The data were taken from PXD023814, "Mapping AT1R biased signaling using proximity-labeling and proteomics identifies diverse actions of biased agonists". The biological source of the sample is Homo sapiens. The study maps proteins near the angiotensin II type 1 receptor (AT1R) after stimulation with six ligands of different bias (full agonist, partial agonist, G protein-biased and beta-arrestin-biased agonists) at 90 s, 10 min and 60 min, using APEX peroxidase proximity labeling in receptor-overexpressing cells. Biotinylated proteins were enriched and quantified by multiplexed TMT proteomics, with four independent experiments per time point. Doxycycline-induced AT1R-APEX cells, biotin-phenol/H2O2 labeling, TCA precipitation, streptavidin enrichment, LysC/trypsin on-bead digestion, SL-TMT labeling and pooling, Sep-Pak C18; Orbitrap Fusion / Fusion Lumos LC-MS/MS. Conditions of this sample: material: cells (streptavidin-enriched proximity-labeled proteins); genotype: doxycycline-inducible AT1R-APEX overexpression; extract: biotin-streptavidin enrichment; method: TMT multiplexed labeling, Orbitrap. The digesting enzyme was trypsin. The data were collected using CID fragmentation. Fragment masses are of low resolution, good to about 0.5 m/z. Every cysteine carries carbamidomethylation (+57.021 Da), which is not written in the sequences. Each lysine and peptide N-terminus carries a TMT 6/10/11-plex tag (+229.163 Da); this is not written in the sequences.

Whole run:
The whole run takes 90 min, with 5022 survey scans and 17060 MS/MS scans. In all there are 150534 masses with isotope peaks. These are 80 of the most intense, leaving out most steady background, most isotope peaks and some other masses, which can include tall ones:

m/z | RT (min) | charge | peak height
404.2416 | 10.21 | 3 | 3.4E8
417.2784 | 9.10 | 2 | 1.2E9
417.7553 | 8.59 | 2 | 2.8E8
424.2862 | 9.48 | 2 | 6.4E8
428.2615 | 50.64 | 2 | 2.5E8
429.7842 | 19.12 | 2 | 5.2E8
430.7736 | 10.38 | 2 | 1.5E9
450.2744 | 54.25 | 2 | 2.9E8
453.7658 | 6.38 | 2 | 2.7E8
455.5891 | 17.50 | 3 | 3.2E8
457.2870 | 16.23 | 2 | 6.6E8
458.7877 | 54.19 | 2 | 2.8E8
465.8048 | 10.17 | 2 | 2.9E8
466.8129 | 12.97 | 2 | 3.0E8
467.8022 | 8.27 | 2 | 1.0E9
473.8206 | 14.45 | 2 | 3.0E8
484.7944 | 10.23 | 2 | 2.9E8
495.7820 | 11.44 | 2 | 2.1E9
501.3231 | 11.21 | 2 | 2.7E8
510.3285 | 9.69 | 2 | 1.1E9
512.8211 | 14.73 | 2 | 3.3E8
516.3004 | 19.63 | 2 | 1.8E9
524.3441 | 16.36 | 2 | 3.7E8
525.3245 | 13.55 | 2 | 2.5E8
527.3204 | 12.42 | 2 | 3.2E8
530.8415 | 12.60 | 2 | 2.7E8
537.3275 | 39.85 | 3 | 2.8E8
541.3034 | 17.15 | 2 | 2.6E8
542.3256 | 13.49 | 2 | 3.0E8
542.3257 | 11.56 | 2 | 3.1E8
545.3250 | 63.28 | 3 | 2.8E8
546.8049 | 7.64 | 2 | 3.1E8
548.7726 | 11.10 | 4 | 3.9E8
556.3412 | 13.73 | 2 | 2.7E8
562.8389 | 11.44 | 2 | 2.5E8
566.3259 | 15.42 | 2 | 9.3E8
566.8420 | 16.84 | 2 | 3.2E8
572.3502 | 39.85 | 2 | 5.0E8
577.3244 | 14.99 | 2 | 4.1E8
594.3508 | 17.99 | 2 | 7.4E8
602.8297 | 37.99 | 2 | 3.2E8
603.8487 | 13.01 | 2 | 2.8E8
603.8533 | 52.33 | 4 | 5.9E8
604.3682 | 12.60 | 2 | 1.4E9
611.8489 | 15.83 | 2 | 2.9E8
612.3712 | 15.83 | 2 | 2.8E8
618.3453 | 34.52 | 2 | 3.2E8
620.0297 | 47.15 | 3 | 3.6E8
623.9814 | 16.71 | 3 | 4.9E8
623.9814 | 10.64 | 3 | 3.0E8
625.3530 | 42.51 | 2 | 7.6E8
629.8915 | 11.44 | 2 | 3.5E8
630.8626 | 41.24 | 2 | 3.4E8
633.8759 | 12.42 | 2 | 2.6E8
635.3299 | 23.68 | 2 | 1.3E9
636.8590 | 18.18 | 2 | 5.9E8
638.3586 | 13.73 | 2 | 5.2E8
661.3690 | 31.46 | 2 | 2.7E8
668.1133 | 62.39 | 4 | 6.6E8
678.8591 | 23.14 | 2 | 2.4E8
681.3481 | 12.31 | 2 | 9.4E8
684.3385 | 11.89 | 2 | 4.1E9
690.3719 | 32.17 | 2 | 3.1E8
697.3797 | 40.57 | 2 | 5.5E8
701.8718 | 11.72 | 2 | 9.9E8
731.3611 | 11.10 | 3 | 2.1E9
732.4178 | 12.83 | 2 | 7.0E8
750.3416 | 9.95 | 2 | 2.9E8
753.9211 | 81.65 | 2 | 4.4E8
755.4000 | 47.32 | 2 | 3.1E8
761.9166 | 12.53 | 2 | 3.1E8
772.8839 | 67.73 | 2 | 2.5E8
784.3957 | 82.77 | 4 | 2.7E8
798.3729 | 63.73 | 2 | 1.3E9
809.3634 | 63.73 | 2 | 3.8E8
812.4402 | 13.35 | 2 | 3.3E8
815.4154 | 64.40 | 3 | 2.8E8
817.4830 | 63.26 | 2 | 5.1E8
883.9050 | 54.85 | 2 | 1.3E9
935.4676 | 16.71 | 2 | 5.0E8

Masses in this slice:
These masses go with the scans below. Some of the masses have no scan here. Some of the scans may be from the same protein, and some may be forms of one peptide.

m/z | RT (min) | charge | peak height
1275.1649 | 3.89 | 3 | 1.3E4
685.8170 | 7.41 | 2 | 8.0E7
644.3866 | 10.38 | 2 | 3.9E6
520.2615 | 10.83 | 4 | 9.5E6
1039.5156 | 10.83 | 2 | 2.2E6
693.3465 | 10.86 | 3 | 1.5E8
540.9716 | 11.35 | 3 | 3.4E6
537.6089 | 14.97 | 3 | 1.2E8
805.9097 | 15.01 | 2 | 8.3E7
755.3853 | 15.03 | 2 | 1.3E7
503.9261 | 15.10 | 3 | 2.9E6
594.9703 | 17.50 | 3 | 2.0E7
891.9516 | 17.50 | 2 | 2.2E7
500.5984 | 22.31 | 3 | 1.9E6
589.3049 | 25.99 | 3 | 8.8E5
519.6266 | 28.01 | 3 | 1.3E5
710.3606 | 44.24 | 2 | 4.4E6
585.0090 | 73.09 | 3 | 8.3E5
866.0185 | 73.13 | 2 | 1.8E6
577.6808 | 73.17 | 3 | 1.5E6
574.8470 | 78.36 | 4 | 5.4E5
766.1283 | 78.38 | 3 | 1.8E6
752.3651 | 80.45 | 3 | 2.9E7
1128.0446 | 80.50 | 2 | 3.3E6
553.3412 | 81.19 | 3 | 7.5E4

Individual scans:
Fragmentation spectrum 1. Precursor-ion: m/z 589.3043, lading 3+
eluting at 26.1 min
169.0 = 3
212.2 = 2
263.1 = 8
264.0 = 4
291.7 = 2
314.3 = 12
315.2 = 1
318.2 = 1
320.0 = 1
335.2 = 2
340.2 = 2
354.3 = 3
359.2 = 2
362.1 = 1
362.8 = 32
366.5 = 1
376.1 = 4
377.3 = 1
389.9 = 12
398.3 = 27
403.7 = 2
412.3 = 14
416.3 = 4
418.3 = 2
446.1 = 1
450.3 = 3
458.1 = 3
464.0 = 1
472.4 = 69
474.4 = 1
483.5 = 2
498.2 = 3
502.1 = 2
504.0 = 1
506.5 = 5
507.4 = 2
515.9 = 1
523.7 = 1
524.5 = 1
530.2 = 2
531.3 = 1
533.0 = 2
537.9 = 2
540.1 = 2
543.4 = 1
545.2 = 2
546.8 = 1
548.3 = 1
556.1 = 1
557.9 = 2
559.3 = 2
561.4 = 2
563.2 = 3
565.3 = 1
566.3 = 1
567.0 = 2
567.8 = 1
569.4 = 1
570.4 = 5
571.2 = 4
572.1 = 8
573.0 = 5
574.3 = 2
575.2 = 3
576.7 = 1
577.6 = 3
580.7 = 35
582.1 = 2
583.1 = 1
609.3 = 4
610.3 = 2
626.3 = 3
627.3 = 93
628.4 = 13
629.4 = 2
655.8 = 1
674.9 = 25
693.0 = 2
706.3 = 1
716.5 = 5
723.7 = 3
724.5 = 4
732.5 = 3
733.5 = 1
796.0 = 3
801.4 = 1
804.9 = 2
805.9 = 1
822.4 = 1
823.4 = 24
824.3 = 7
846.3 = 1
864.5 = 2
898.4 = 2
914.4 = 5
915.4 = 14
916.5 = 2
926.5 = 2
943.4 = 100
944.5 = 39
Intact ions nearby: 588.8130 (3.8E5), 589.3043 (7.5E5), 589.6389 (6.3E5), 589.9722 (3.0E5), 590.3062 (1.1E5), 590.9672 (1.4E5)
Top candidate: GEPNPVPNFIHCR [very high, 99%]
Matched peaks: 314.3 -> b4++, 335.2 -> y2+, 362.8 -> b5++, 398.3 -> b2-H2O+, 412.3 -> b6++, 416.3 -> b2+, 472.4 -> y7++ or y3+, 570.4 -> y9++, 609.3 -> b4-H2O+, 627.3 -> b4+ or y10++, 716.5 -> b11++, 724.5 -> b5+, 732.5 -> y5+, 733.5 -> y5+ M+1, 823.4 -> b6+, 824.3 -> b6+ M+1, 943.4 -> y7+, 944.5 -> y7+ M+1

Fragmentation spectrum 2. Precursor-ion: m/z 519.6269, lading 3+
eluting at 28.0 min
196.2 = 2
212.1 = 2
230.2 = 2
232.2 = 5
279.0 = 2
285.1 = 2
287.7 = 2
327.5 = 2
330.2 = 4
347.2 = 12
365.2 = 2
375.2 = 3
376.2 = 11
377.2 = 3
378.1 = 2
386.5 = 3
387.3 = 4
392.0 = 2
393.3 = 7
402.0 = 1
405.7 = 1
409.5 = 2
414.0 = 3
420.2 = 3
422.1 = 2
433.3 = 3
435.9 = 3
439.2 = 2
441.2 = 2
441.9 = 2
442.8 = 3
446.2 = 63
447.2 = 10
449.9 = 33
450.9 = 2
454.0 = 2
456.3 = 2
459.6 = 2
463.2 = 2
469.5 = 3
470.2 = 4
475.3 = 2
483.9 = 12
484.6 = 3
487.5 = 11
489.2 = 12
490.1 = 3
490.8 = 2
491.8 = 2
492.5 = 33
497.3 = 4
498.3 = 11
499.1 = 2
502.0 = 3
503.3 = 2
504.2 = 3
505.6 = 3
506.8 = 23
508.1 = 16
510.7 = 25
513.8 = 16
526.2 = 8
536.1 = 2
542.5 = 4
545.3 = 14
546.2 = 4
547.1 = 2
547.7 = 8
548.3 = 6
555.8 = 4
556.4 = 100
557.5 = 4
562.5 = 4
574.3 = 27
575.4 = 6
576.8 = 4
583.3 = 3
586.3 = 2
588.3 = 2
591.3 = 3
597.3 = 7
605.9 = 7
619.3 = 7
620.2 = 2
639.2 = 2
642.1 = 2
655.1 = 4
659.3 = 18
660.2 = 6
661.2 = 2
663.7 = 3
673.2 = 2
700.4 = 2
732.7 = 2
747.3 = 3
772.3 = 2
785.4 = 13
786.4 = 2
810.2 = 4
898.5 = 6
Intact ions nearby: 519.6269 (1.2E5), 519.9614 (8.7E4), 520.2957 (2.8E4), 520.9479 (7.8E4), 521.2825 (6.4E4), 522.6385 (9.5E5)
Top candidate: SGISPNLNVVDGR [very high, 99%]
Matched peaks: 232.2 -> y2+, 347.2 -> y3+, 446.2 -> y4+, 447.2 -> y4+ M+1, 449.9 -> b7++, 492.5 -> y9++, 506.8 -> b8++, 513.8 -> precursor-H2O+++, 545.3 -> y5+, 546.2 -> y5+ M+1, 556.4 -> b9++, 574.3 -> b4+, 575.4 -> b4+ M+1, 659.3 -> y6+, 660.2 -> y6+ M+1, 785.4 -> b6+, 786.4 -> b6+ M+1, 898.5 -> b7+

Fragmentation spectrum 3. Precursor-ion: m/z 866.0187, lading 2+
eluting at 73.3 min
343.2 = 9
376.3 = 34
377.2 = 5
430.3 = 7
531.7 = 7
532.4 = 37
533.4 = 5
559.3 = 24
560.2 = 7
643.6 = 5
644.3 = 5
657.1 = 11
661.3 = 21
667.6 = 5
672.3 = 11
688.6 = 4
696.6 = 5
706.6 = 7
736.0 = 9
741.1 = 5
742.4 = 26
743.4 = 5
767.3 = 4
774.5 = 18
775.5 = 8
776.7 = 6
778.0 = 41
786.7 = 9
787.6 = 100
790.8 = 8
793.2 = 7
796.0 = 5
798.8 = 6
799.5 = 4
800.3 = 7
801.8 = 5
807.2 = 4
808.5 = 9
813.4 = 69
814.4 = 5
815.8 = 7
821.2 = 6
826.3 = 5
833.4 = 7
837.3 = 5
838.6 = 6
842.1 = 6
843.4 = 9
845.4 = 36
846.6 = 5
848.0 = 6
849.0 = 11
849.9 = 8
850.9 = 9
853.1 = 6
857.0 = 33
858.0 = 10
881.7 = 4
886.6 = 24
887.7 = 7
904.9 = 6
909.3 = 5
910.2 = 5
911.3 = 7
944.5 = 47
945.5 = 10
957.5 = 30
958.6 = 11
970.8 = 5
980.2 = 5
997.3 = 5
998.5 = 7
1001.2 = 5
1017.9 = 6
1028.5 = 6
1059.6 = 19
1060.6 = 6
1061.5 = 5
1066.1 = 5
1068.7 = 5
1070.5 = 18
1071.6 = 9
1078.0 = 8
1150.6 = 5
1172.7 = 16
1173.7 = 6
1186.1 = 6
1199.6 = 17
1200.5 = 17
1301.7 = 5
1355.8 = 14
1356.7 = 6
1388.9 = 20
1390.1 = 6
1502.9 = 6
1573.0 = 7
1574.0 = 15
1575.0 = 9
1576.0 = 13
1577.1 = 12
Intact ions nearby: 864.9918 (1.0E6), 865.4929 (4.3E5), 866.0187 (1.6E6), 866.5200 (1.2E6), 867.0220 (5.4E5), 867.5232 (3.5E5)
Top candidate: LSEIDVALEGVK [very high, 99%]
Matched peaks: 343.2 -> b1+, 376.3 -> y1+, 377.2 -> y1+ M+1, 430.3 -> b2+, 532.4 -> y3+, 533.4 -> y3+ M+1, 559.3 -> b3+, 560.2 -> b3+ M+1, 661.3 -> y4+, 672.3 -> b4+, 774.5 -> y5+, 775.5 -> y5+ M+1, 787.6 -> b5+, 845.4 -> y6+, 846.6 -> y6+ M+1, 857.0 -> precursor-H2O++, 886.6 -> b6+, 887.7 -> b6+ M+1, 944.5 -> y7+, 945.5 -> y7+ M+1, 957.5 -> b7+, 958.6 -> b7+ M+1, 1059.6 -> y8+, 1060.6 -> y8+ M+1, 1070.5 -> b8+, 1071.6 -> b8+ M+1, 1172.7 -> y9+, 1173.7 -> y9+ M+1, 1199.6 -> b9+, 1301.7 -> y10+, 1355.8 -> b11+, 1356.7 -> b11+ M+1, 1388.9 -> y11+, 1390.1 -> y11+ M+1

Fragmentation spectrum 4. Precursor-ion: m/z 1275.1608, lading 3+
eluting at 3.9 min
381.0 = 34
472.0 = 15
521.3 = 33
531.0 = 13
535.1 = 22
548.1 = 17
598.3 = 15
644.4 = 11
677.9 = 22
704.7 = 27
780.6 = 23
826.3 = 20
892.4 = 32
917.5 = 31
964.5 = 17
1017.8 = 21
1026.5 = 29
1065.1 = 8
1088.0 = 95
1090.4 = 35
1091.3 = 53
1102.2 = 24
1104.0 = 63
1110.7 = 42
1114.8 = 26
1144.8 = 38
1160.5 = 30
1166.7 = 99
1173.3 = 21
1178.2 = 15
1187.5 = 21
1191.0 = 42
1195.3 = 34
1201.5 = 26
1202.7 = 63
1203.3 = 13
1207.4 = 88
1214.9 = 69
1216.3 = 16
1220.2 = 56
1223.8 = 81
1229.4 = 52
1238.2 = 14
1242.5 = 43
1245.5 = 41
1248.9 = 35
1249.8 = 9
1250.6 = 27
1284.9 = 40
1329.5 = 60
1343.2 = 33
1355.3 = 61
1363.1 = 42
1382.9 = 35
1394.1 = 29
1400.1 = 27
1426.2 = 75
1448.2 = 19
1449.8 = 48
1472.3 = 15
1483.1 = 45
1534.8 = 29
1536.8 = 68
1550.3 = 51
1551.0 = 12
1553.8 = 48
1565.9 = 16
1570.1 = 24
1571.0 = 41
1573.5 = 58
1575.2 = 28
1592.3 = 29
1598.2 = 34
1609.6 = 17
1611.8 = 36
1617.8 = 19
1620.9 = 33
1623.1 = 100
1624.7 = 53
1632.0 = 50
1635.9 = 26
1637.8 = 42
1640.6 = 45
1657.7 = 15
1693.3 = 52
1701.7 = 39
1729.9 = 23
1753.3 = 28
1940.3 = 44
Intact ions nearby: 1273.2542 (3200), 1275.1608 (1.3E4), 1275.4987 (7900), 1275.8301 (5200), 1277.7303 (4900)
Top candidate: not identified

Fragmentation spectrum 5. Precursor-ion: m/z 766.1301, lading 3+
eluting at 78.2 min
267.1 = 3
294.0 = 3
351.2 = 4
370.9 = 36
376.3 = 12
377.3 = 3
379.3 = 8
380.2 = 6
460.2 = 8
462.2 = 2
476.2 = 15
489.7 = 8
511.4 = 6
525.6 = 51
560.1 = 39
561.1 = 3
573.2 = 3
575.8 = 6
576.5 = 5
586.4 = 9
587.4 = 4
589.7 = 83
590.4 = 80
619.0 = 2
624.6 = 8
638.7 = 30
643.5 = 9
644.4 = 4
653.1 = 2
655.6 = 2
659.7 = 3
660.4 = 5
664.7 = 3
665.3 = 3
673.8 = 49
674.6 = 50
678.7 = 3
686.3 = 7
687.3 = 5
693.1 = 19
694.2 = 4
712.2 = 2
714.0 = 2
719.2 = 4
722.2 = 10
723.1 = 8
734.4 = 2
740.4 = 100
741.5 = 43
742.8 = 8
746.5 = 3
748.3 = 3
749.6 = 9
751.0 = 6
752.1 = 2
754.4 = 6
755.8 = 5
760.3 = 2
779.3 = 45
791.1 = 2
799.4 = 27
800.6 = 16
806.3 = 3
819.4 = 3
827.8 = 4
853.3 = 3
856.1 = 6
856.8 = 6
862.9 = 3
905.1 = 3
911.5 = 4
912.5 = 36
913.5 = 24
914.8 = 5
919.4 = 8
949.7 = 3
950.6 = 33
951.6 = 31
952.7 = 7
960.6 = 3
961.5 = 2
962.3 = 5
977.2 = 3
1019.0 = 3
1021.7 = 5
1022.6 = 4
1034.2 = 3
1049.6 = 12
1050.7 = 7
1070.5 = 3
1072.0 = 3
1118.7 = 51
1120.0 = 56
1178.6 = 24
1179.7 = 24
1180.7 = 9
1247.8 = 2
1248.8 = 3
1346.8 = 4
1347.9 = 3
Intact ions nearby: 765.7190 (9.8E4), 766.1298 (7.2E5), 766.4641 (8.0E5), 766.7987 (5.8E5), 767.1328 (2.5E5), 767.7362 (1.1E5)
Top candidate: DDILIIHEPAPLPGPLK [very high, 99%]
Matched peaks: 370.9 -> y5++, 376.3 -> y1+, 377.3 -> y1+ M+1, 460.2 -> b2+, 511.4 -> y8++, 525.6 -> b7++, 560.1 -> y9++, 573.2 -> b3+, 586.4 -> y3+, 587.4 -> y3+ M+1, 589.7 -> b8++, 624.6 -> y10++, 638.7 -> b9++, 643.5 -> y4+, 644.4 -> y4+ M+1, 673.8 -> b10++, 686.3 -> b4+, 693.1 -> y11++, 722.2 -> b11++, 740.4 -> y5+, 741.5 -> y5+ M+1, 749.6 -> y12++, 779.3 -> b12++, 799.4 -> b5+, 856.1 -> b14++, 912.5 -> b6+, 913.5 -> b6+ M+1, 950.6 -> y7+, 1021.7 -> y8+, 1049.6 -> b7+, 1050.7 -> b7+ M+1, 1118.7 -> y9+, 1178.6 -> b8+, 1247.8 -> y10+, 1346.8 -> b10+, 1347.9 -> b10+ M+1

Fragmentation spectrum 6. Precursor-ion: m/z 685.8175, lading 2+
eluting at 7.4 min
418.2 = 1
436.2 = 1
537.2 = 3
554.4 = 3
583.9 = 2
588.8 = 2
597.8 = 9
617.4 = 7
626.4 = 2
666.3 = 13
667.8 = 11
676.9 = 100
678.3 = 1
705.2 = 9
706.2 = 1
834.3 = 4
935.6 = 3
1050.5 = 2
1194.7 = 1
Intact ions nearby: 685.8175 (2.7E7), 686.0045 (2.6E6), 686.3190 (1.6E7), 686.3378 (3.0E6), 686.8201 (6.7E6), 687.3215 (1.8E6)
Top candidate: YDSAPATDGSGT [high, 90%]
Matched peaks: 436.2 -> y5+, 537.2 -> y6+, 666.3 -> b4+, 676.9 -> precursor-H2O++, 705.2 -> y8+, 706.2 -> y8+ M+1, 834.3 -> b6+, 935.6 -> b7+, 1050.5 -> b8+

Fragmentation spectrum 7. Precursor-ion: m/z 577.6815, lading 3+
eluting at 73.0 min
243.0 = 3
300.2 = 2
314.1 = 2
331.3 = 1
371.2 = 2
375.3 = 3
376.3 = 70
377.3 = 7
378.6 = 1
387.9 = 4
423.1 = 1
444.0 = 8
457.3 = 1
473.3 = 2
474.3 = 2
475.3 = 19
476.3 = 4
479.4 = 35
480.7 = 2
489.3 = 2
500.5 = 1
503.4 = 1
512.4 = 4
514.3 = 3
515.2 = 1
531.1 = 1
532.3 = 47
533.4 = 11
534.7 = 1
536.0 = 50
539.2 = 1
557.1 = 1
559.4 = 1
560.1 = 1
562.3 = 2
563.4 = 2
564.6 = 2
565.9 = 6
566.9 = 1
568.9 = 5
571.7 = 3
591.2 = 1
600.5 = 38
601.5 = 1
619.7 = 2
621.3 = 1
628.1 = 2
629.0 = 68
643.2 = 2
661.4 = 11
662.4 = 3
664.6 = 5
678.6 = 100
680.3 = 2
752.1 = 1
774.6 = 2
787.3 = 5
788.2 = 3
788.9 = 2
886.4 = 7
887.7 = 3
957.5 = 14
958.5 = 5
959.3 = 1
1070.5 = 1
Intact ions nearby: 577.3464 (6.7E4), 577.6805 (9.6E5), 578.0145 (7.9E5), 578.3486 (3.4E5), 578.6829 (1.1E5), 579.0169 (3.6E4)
Same neutral mass as scan 3, in a different charge state and at about the same time. Recurring here: that scan's b5+, b6+, b7+, y1+, y3+ and y4+.
Top candidate: LSEIDVALEGVK [very high, 99%]
Matched peaks: 376.3 -> y1+, 377.3 -> y1+ M+1, 387.9 -> y5++, 444.0 -> b6++, 475.3 -> y2+, 476.3 -> y2+ M+1, 479.4 -> b7++, 514.3 -> y3-H2O+, 532.3 -> y3+, 533.4 -> y3+ M+1, 536.0 -> b8++, 571.7 -> precursor-H2O+++, 600.5 -> b9++, 629.0 -> b10++, 661.4 -> y4+, 662.4 -> y4+ M+1, 678.6 -> b11++, 787.3 -> b5+, 886.4 -> b6+, 957.5 -> b7+, 958.5 -> b7+ M+1

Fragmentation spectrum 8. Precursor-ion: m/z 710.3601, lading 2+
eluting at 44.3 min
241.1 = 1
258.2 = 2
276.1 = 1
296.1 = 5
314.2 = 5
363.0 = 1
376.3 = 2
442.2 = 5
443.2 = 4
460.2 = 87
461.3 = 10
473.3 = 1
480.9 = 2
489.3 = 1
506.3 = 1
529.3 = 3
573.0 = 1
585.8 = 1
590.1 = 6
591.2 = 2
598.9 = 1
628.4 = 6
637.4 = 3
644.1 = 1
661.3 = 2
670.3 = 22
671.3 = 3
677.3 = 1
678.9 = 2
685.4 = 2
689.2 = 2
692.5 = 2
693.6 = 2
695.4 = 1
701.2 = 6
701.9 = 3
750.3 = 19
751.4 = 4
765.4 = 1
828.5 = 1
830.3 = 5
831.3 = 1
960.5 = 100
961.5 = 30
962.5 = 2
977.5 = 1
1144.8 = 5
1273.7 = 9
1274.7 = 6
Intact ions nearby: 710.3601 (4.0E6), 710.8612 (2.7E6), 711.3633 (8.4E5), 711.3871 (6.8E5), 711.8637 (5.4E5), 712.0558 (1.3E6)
Top candidate: VNFCPLPSEQ [very high, 99%]
Matched peaks: 258.2 -> y2-H2O+, 442.2 -> y4-H2O+, 460.2 -> y4+, 461.3 -> y4+ M+1, 590.1 -> b3+, 591.2 -> b3+ M+1, 670.3 -> y6+, 671.3 -> y6+ M+1, 701.2 -> precursor-H2O++, 750.3 -> b4+, 751.4 -> b4+ M+1, 960.5 -> b6+, 961.5 -> b6+ M+1, 1273.7 -> b9+, 1274.7 -> b9+ M+1

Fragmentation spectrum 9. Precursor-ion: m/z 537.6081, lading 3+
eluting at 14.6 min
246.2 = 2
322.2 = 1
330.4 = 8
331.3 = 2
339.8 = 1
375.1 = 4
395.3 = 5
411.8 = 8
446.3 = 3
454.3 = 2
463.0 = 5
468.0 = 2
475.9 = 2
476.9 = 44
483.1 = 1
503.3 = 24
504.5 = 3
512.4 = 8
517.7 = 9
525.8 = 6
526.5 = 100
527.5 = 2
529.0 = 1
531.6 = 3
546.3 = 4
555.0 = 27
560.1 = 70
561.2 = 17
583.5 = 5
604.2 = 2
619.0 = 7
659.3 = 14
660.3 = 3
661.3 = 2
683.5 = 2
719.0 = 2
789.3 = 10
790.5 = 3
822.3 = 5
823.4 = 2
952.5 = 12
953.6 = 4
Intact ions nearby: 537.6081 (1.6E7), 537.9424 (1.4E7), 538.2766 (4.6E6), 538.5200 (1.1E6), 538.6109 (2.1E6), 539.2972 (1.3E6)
Top candidate: TWSGQYVGGAEAR [very high, 99%]
Matched peaks: 246.2 -> y2+, 330.4 -> y7++, 375.1 -> y3+, 411.8 -> y8++, 446.3 -> y4+, 475.9 -> y9++, 476.9 -> b6++, 503.3 -> y5+, 517.7 -> b7-H2O++ or b7-NH3++, 526.5 -> b7++, 531.6 -> precursor-H2O+++, 555.0 -> b8++, 560.1 -> y6+, 561.2 -> y6+ M+1, 583.5 -> b9++, 604.2 -> b3+, 619.0 -> b10++, 659.3 -> y7+, 660.3 -> y7+ M+1, 683.5 -> b11++, 789.3 -> b5+, 790.5 -> b5+ M+1, 822.3 -> y8+, 823.4 -> y8+ M+1, 952.5 -> b6+, 953.6 -> b6+ M+1

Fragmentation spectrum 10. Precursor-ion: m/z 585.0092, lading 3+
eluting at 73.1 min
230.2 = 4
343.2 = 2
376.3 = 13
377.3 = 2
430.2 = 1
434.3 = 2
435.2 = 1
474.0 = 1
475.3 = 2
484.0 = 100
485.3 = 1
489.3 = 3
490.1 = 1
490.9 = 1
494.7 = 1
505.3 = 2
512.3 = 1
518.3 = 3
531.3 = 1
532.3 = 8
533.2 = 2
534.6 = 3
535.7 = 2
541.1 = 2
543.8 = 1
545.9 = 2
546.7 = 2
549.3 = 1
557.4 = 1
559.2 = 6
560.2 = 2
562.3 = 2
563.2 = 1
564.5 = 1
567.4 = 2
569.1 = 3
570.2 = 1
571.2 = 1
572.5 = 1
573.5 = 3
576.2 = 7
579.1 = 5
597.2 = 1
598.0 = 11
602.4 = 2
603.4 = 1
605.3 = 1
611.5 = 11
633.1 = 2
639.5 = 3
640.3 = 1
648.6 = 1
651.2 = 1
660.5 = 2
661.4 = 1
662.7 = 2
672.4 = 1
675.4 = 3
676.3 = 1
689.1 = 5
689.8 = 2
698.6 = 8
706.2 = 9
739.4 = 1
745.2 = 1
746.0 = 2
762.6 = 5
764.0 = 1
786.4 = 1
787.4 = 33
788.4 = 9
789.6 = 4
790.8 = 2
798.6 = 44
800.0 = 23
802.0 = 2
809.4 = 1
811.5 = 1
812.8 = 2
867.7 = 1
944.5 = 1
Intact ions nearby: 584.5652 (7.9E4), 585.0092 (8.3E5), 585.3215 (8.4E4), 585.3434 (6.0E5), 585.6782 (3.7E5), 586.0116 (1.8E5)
Against scan 3, the neutral mass is about 21.98 Da heavier. Recurring here: scan 3's b3+, b5+, y1+ and y3+.
Top candidate: LSEIDVALEGVK, carrying a sodium ion in place of a proton (+21.982 Da) at an undetermined site [high, 90%]
Matched peaks: 376.3 -> y1+, 377.3 -> y1+ M+1, 475.3 -> y2+, 484.0 -> y7++, 532.3 -> y3+, 533.2 -> y3+ M+1, 559.2 -> b3+, 560.2 -> b3+ M+1, 598.0 -> y9++, 611.5 -> b9++, 706.2 -> y11++, 787.4 -> b5+, 788.4 -> b5+ M+1

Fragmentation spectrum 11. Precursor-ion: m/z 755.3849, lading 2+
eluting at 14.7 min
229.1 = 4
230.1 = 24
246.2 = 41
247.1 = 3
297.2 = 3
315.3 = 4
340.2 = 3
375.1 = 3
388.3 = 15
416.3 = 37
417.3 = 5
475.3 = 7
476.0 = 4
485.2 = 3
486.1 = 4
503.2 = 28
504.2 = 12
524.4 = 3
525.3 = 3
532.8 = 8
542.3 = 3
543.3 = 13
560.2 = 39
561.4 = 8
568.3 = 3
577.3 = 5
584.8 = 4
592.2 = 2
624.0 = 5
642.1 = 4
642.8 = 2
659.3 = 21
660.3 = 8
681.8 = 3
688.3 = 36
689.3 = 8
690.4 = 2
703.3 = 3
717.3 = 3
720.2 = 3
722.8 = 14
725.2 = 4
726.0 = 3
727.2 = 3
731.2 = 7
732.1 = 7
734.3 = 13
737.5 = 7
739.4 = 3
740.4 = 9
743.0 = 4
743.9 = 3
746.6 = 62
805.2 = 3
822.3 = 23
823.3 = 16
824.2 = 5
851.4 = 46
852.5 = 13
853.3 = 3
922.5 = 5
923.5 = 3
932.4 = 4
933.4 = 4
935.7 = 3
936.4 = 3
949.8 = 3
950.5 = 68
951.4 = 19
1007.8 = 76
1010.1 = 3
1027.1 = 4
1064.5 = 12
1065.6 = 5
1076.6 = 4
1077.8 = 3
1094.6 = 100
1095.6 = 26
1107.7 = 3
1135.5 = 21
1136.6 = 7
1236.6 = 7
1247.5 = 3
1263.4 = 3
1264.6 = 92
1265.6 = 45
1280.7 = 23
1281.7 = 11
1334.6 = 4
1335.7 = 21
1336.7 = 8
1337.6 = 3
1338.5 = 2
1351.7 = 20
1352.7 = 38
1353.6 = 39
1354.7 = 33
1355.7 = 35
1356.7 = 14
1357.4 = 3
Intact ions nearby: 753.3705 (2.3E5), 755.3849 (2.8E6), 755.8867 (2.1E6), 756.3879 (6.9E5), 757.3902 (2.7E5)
Relative to scan 9, the neutral mass is about 101.05 Da lighter. Shared peaks include that scan's y2+, y3+, y7+ and y8+. Moved by the same mass: that scan's b5+ to 688.3 (b4+ here), b6+ to 851.4 (b5+ here).
Top candidate: WSGQYVGGAEAR [very high, 99%]
Matched peaks: 229.1 -> y2-NH3+, 246.2 -> y2+, 375.1 -> y3+, 388.3 -> a1+, 416.3 -> b1+, 417.3 -> b1+ M+1, 475.3 -> a2+, 503.2 -> y5+ or b2+, 543.3 -> y6-NH3+ or b3-NH3+, 560.2 -> y6+ or b3+, 659.3 -> y7+, 688.3 -> b4+, 689.3 -> b4+ M+1, 746.6 -> precursor-H2O++, 822.3 -> y8+, 851.4 -> b5+, 852.5 -> b5+ M+1, 950.5 -> y9+, 951.4 -> y9+ M+1, 1007.8 -> y10+ or b7+, 1064.5 -> b8+, 1065.6 -> b8+ M+1, 1076.6 -> y11-H2O+, 1094.6 -> y11+, 1095.6 -> y11+ M+1, 1135.5 -> b9+, 1136.6 -> b9+ M+1, 1247.5 -> b10-NH3+, 1264.6 -> b10+, 1265.6 -> b10+ M+1, 1335.7 -> b11+, 1336.7 -> b11+ M+1

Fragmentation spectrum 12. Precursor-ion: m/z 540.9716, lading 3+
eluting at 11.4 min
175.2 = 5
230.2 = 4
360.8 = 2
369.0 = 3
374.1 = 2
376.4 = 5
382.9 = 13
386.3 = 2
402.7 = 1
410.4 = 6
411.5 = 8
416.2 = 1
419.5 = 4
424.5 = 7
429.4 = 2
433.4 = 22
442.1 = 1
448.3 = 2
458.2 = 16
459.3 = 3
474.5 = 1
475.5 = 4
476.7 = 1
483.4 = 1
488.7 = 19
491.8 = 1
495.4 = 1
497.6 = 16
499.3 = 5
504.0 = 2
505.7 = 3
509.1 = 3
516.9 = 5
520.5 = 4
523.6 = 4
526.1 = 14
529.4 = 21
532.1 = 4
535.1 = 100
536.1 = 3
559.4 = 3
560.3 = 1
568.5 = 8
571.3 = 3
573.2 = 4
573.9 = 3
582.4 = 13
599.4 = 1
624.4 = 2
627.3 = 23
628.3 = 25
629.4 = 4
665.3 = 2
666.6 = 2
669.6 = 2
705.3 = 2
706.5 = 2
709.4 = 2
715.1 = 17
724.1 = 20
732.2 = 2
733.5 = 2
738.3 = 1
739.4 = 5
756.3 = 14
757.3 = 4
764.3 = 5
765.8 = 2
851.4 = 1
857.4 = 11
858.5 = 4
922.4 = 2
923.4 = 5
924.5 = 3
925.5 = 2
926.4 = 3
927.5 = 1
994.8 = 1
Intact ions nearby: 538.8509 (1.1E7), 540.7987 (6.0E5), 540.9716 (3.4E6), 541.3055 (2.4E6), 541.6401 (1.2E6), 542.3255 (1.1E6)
Top candidate: GVLQHTQGLPADR [very high, 99%]
Matched peaks: 382.9 -> b5++, 386.3 -> b2+, 433.4 -> b6++, 458.2 -> y4+, 459.3 -> y4+ M+1, 497.6 -> y9++ or b7++, 499.3 -> b3+, 526.1 -> b8++, 535.1 -> precursor-H2O+++, 571.3 -> y5+, 582.4 -> b9++, 627.3 -> b4+, 628.3 -> y6+, 629.4 -> y6+ M+1, 715.1 -> b12-H2O++, 724.1 -> b12++, 756.3 -> y7+, 757.3 -> y7+ M+1, 764.3 -> b5+, 857.4 -> y8+, 858.5 -> y8+ M+1

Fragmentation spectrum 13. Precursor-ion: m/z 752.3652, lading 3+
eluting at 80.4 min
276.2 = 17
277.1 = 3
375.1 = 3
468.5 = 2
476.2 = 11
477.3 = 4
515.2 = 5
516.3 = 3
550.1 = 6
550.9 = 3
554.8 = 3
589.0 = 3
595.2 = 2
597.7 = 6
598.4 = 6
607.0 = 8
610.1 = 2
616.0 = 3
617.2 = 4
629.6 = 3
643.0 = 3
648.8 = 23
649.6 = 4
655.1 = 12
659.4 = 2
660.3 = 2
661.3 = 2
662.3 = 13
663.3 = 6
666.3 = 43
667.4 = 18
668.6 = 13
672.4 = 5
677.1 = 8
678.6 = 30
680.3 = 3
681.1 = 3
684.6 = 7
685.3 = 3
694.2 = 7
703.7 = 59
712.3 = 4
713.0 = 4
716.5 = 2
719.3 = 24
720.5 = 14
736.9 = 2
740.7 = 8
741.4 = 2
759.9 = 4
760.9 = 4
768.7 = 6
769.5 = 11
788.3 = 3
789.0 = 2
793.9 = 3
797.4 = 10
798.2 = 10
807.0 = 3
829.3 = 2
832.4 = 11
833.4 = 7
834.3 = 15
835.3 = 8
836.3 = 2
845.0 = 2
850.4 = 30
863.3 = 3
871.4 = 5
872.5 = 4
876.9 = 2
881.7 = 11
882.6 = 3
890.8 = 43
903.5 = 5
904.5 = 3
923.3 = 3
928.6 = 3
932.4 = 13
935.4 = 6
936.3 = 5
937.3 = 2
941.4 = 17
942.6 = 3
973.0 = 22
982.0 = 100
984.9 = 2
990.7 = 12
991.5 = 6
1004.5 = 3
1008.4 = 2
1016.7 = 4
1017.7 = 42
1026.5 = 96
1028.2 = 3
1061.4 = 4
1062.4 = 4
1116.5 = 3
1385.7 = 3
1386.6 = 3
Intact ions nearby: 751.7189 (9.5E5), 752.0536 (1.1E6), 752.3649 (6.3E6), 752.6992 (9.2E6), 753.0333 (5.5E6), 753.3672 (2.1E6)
Against scan 6, this peptide measures about 884.45 Da heavier. Shared peaks include scan 6's b4+, b6+ and b7+.
Top candidate: YDSAPATDGSGTALGWTVAW [high, 90%]
Matched peaks: 276.2 -> y2+, 375.1 -> y3+, 476.2 -> y4+, 477.3 -> y4+ M+1, 595.2 -> b3+, 597.7 -> b10++, 662.3 -> y5+, 663.3 -> y5+ M+1, 666.3 -> b4+, 667.4 -> b4+ M+1, 677.1 -> b12++, 703.7 -> b13-H2O++, 712.3 -> b13++, 719.3 -> y6+, 797.4 -> b15++, 832.4 -> y7+, 833.4 -> y7+ M+1, 834.3 -> b6+, 835.3 -> b6+ M+1, 881.7 -> b16-H2O++, 890.8 -> b16++, 903.5 -> y8+, 904.5 -> y8+ M+1, 935.4 -> b7+, 941.4 -> b17++, 990.7 -> b18++, 1004.5 -> y9+, 1061.4 -> y10+

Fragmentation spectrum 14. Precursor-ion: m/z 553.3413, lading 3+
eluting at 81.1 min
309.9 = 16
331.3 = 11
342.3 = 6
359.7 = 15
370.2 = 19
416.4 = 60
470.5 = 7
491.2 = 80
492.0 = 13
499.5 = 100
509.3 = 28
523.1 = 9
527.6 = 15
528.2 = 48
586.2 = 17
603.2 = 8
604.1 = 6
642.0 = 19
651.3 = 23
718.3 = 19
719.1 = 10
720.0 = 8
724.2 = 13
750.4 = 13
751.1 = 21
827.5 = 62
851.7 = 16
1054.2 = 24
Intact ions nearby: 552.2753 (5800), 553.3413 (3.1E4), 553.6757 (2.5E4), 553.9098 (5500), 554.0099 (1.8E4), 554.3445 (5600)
Top candidate: ELELIIGGLDK [very high, 99%]
Matched peaks: 331.3 -> y4++ or a1+, 359.7 -> y5++, 416.4 -> y6++, 470.5 -> b6++, 491.2 -> y2+, 492.0 -> y2+ M+1, 499.5 -> b7++, 528.2 -> b8++, 586.2 -> y3-H2O+, 642.0 -> b10++, 718.3 -> y5+, 719.1 -> y5+ M+1, 827.5 -> b5+

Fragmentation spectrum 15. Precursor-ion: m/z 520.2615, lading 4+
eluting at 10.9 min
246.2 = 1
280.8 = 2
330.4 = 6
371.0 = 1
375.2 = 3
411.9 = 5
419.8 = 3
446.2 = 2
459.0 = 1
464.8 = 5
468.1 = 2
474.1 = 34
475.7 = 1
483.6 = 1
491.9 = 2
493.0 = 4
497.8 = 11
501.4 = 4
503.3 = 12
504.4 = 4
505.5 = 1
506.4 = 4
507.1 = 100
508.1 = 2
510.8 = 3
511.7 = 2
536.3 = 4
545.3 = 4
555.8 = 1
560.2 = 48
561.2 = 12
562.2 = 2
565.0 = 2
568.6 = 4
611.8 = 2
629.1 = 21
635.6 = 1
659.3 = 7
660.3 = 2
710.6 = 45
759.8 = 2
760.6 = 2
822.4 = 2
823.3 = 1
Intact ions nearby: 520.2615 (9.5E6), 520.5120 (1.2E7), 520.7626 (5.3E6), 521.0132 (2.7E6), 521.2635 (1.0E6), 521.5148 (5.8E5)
Relative to scan 9, this peptide measures about 467.21 Da heavier. Shared peaks include scan 9's y3+, y4+, y5+, y6+, y7+ and y8+. Moved by the same mass, divided by the ion's charge: scan 9's b6++ to 710.6 (b11++ here).
Top candidate: AHSATTWSGQYVGGAEAR [very high, 99%]
Matched peaks: 375.2 -> y3+, 446.2 -> y4+, 503.3 -> y5+, 536.3 -> b8++, 560.2 -> y6+, 561.2 -> y6+ M+1, 565.0 -> b9++, 629.1 -> b10++, 659.3 -> y7+, 660.3 -> y7+ M+1, 710.6 -> b11++, 822.4 -> y8+, 823.3 -> y8+ M+1

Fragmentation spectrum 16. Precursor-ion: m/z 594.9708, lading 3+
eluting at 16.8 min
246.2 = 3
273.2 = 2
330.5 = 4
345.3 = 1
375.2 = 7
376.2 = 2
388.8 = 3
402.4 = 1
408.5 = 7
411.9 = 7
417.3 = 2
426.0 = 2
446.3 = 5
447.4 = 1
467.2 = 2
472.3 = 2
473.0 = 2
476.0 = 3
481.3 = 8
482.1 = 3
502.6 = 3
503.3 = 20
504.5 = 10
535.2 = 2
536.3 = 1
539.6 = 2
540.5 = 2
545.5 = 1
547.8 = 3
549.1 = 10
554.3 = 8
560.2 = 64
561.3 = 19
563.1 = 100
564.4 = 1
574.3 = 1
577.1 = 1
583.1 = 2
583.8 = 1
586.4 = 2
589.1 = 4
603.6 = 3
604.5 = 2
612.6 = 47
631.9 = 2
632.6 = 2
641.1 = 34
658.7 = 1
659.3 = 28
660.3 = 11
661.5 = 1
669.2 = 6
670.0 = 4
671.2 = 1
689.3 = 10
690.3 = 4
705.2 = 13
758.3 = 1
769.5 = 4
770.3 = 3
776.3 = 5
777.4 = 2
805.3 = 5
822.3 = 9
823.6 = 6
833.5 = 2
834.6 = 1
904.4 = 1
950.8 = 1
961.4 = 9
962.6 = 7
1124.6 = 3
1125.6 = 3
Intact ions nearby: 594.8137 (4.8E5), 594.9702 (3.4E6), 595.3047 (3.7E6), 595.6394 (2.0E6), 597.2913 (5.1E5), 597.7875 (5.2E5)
Against scan 9, this peptide measures about 172.09 Da heavier. Recurring here: that scan's y2+, y3+, y4+, y6+, y7+, y8+ and y8++. Shifted by that mass, divided by the ion's charge: that scan's b3+ to 776.3 (b5+ here), b5+ to 961.4 (b7+ here), b6+ to 1124.6 (b8+ here), b6++ to 563.1 (b8++ here), b7++ to 612.6 (b9++ here).
Top candidate: ATTWSGQYVGGAEAR [very high, 99%]
Matched peaks: 246.2 -> y2+, 273.2 -> a1+, 375.2 -> y3+, 376.2 -> y3+ M+1, 411.9 -> y8++, 446.3 -> y4+, 447.4 -> y4+ M+1, 472.3 -> b7-H2O++, 481.3 -> b7++, 503.3 -> b3+ or y5+, 547.8 -> y11++, 554.3 -> b8-H2O++ or b8-NH3++, 560.2 -> y6+, 561.3 -> y6+ M+1, 563.1 -> b8++, 612.6 -> b9++, 641.1 -> b10++ or y12++, 659.3 -> y7+, 660.3 -> y7+ M+1, 689.3 -> b4+, 690.3 -> b4+ M+1, 705.2 -> b12++, 769.5 -> b13++, 776.3 -> b5+, 777.4 -> b5+ M+1, 822.3 -> y8+, 961.4 -> b7+, 962.6 -> b7+ M+1, 1124.6 -> b8+

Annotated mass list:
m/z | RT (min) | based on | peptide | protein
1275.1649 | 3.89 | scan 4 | unlabelled | -
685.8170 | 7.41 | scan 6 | YDSAPATDGSGT | Streptavidin (P22629) of Streptomyces avidinii, a contaminant
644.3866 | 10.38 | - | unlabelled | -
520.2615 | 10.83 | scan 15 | AHSATTWSGQYVGGAEAR | Streptavidin (P22629) of Streptomyces avidinii, a contaminant
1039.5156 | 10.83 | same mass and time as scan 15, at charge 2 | AHSATTWSGQYVGGAEAR | Streptavidin (P22629) of Streptomyces avidinii, a contaminant
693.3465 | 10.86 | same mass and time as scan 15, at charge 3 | AHSATTWSGQYVGGAEAR | Streptavidin (P22629) of Streptomyces avidinii, a contaminant
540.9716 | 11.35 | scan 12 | GVLQHTQGLPADR | TRIP6
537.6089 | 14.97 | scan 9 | TWSGQYVGGAEAR | Streptavidin (P22629) of Streptomyces avidinii, a contaminant
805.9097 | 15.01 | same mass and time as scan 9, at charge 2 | TWSGQYVGGAEAR | Streptavidin (P22629) of Streptomyces avidinii, a contaminant
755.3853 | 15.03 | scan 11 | WSGQYVGGAEAR | Streptavidin (P22629) of Streptomyces avidinii, a contaminant
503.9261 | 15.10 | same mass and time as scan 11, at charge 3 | WSGQYVGGAEAR | Streptavidin (P22629) of Streptomyces avidinii, a contaminant
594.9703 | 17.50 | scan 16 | ATTWSGQYVGGAEAR | Streptavidin (P22629) of Streptomyces avidinii, a contaminant
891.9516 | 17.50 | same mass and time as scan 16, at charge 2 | ATTWSGQYVGGAEAR | Streptavidin (P22629) of Streptomyces avidinii, a contaminant
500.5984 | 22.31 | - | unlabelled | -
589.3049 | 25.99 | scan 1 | GEPNPVPNFIHCR | PIEZO1
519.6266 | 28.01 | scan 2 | SGISPNLNVVDGR | SASS6
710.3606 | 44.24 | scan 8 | VNFCPLPSEQ | TRIP6
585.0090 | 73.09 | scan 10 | LSEIDVALEGVK plus a sodium ion in place of a proton (+21.982 Da), site not determined | EFHD1
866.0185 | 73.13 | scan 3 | LSEIDVALEGVK | EFHD1
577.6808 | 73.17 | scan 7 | LSEIDVALEGVK | EFHD1
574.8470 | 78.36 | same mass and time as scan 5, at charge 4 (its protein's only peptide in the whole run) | DDILIIHEPAPLPGPLK | KIAA1549 (rests on one peptide)
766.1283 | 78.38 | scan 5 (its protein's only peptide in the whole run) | DDILIIHEPAPLPGPLK | KIAA1549 (rests on one peptide)
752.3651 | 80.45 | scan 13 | YDSAPATDGSGTALGWTVAW | Streptavidin (P22629) of Streptomyces avidinii, a contaminant
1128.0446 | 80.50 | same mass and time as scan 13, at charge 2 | YDSAPATDGSGTALGWTVAW | Streptavidin (P22629) of Streptomyces avidinii, a contaminant
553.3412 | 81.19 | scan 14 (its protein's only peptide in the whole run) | ELELIIGGLDK | SMURF1 (rests on one peptide)

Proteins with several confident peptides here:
- Scans 6, 9, 11, 13, 15 and 16: 6 peptides of Streptavidin (P22629, Streptomyces avidinii), a common contaminant. These scans cover residues 84-103 and 110-127 of its 183 residues.
- Scans 8 and 12: 2 peptides of Thyroid receptor-interacting protein 6 (TRIP6, Q15654). These scans cover residues 44-53 and 73-85 of its 476 residues.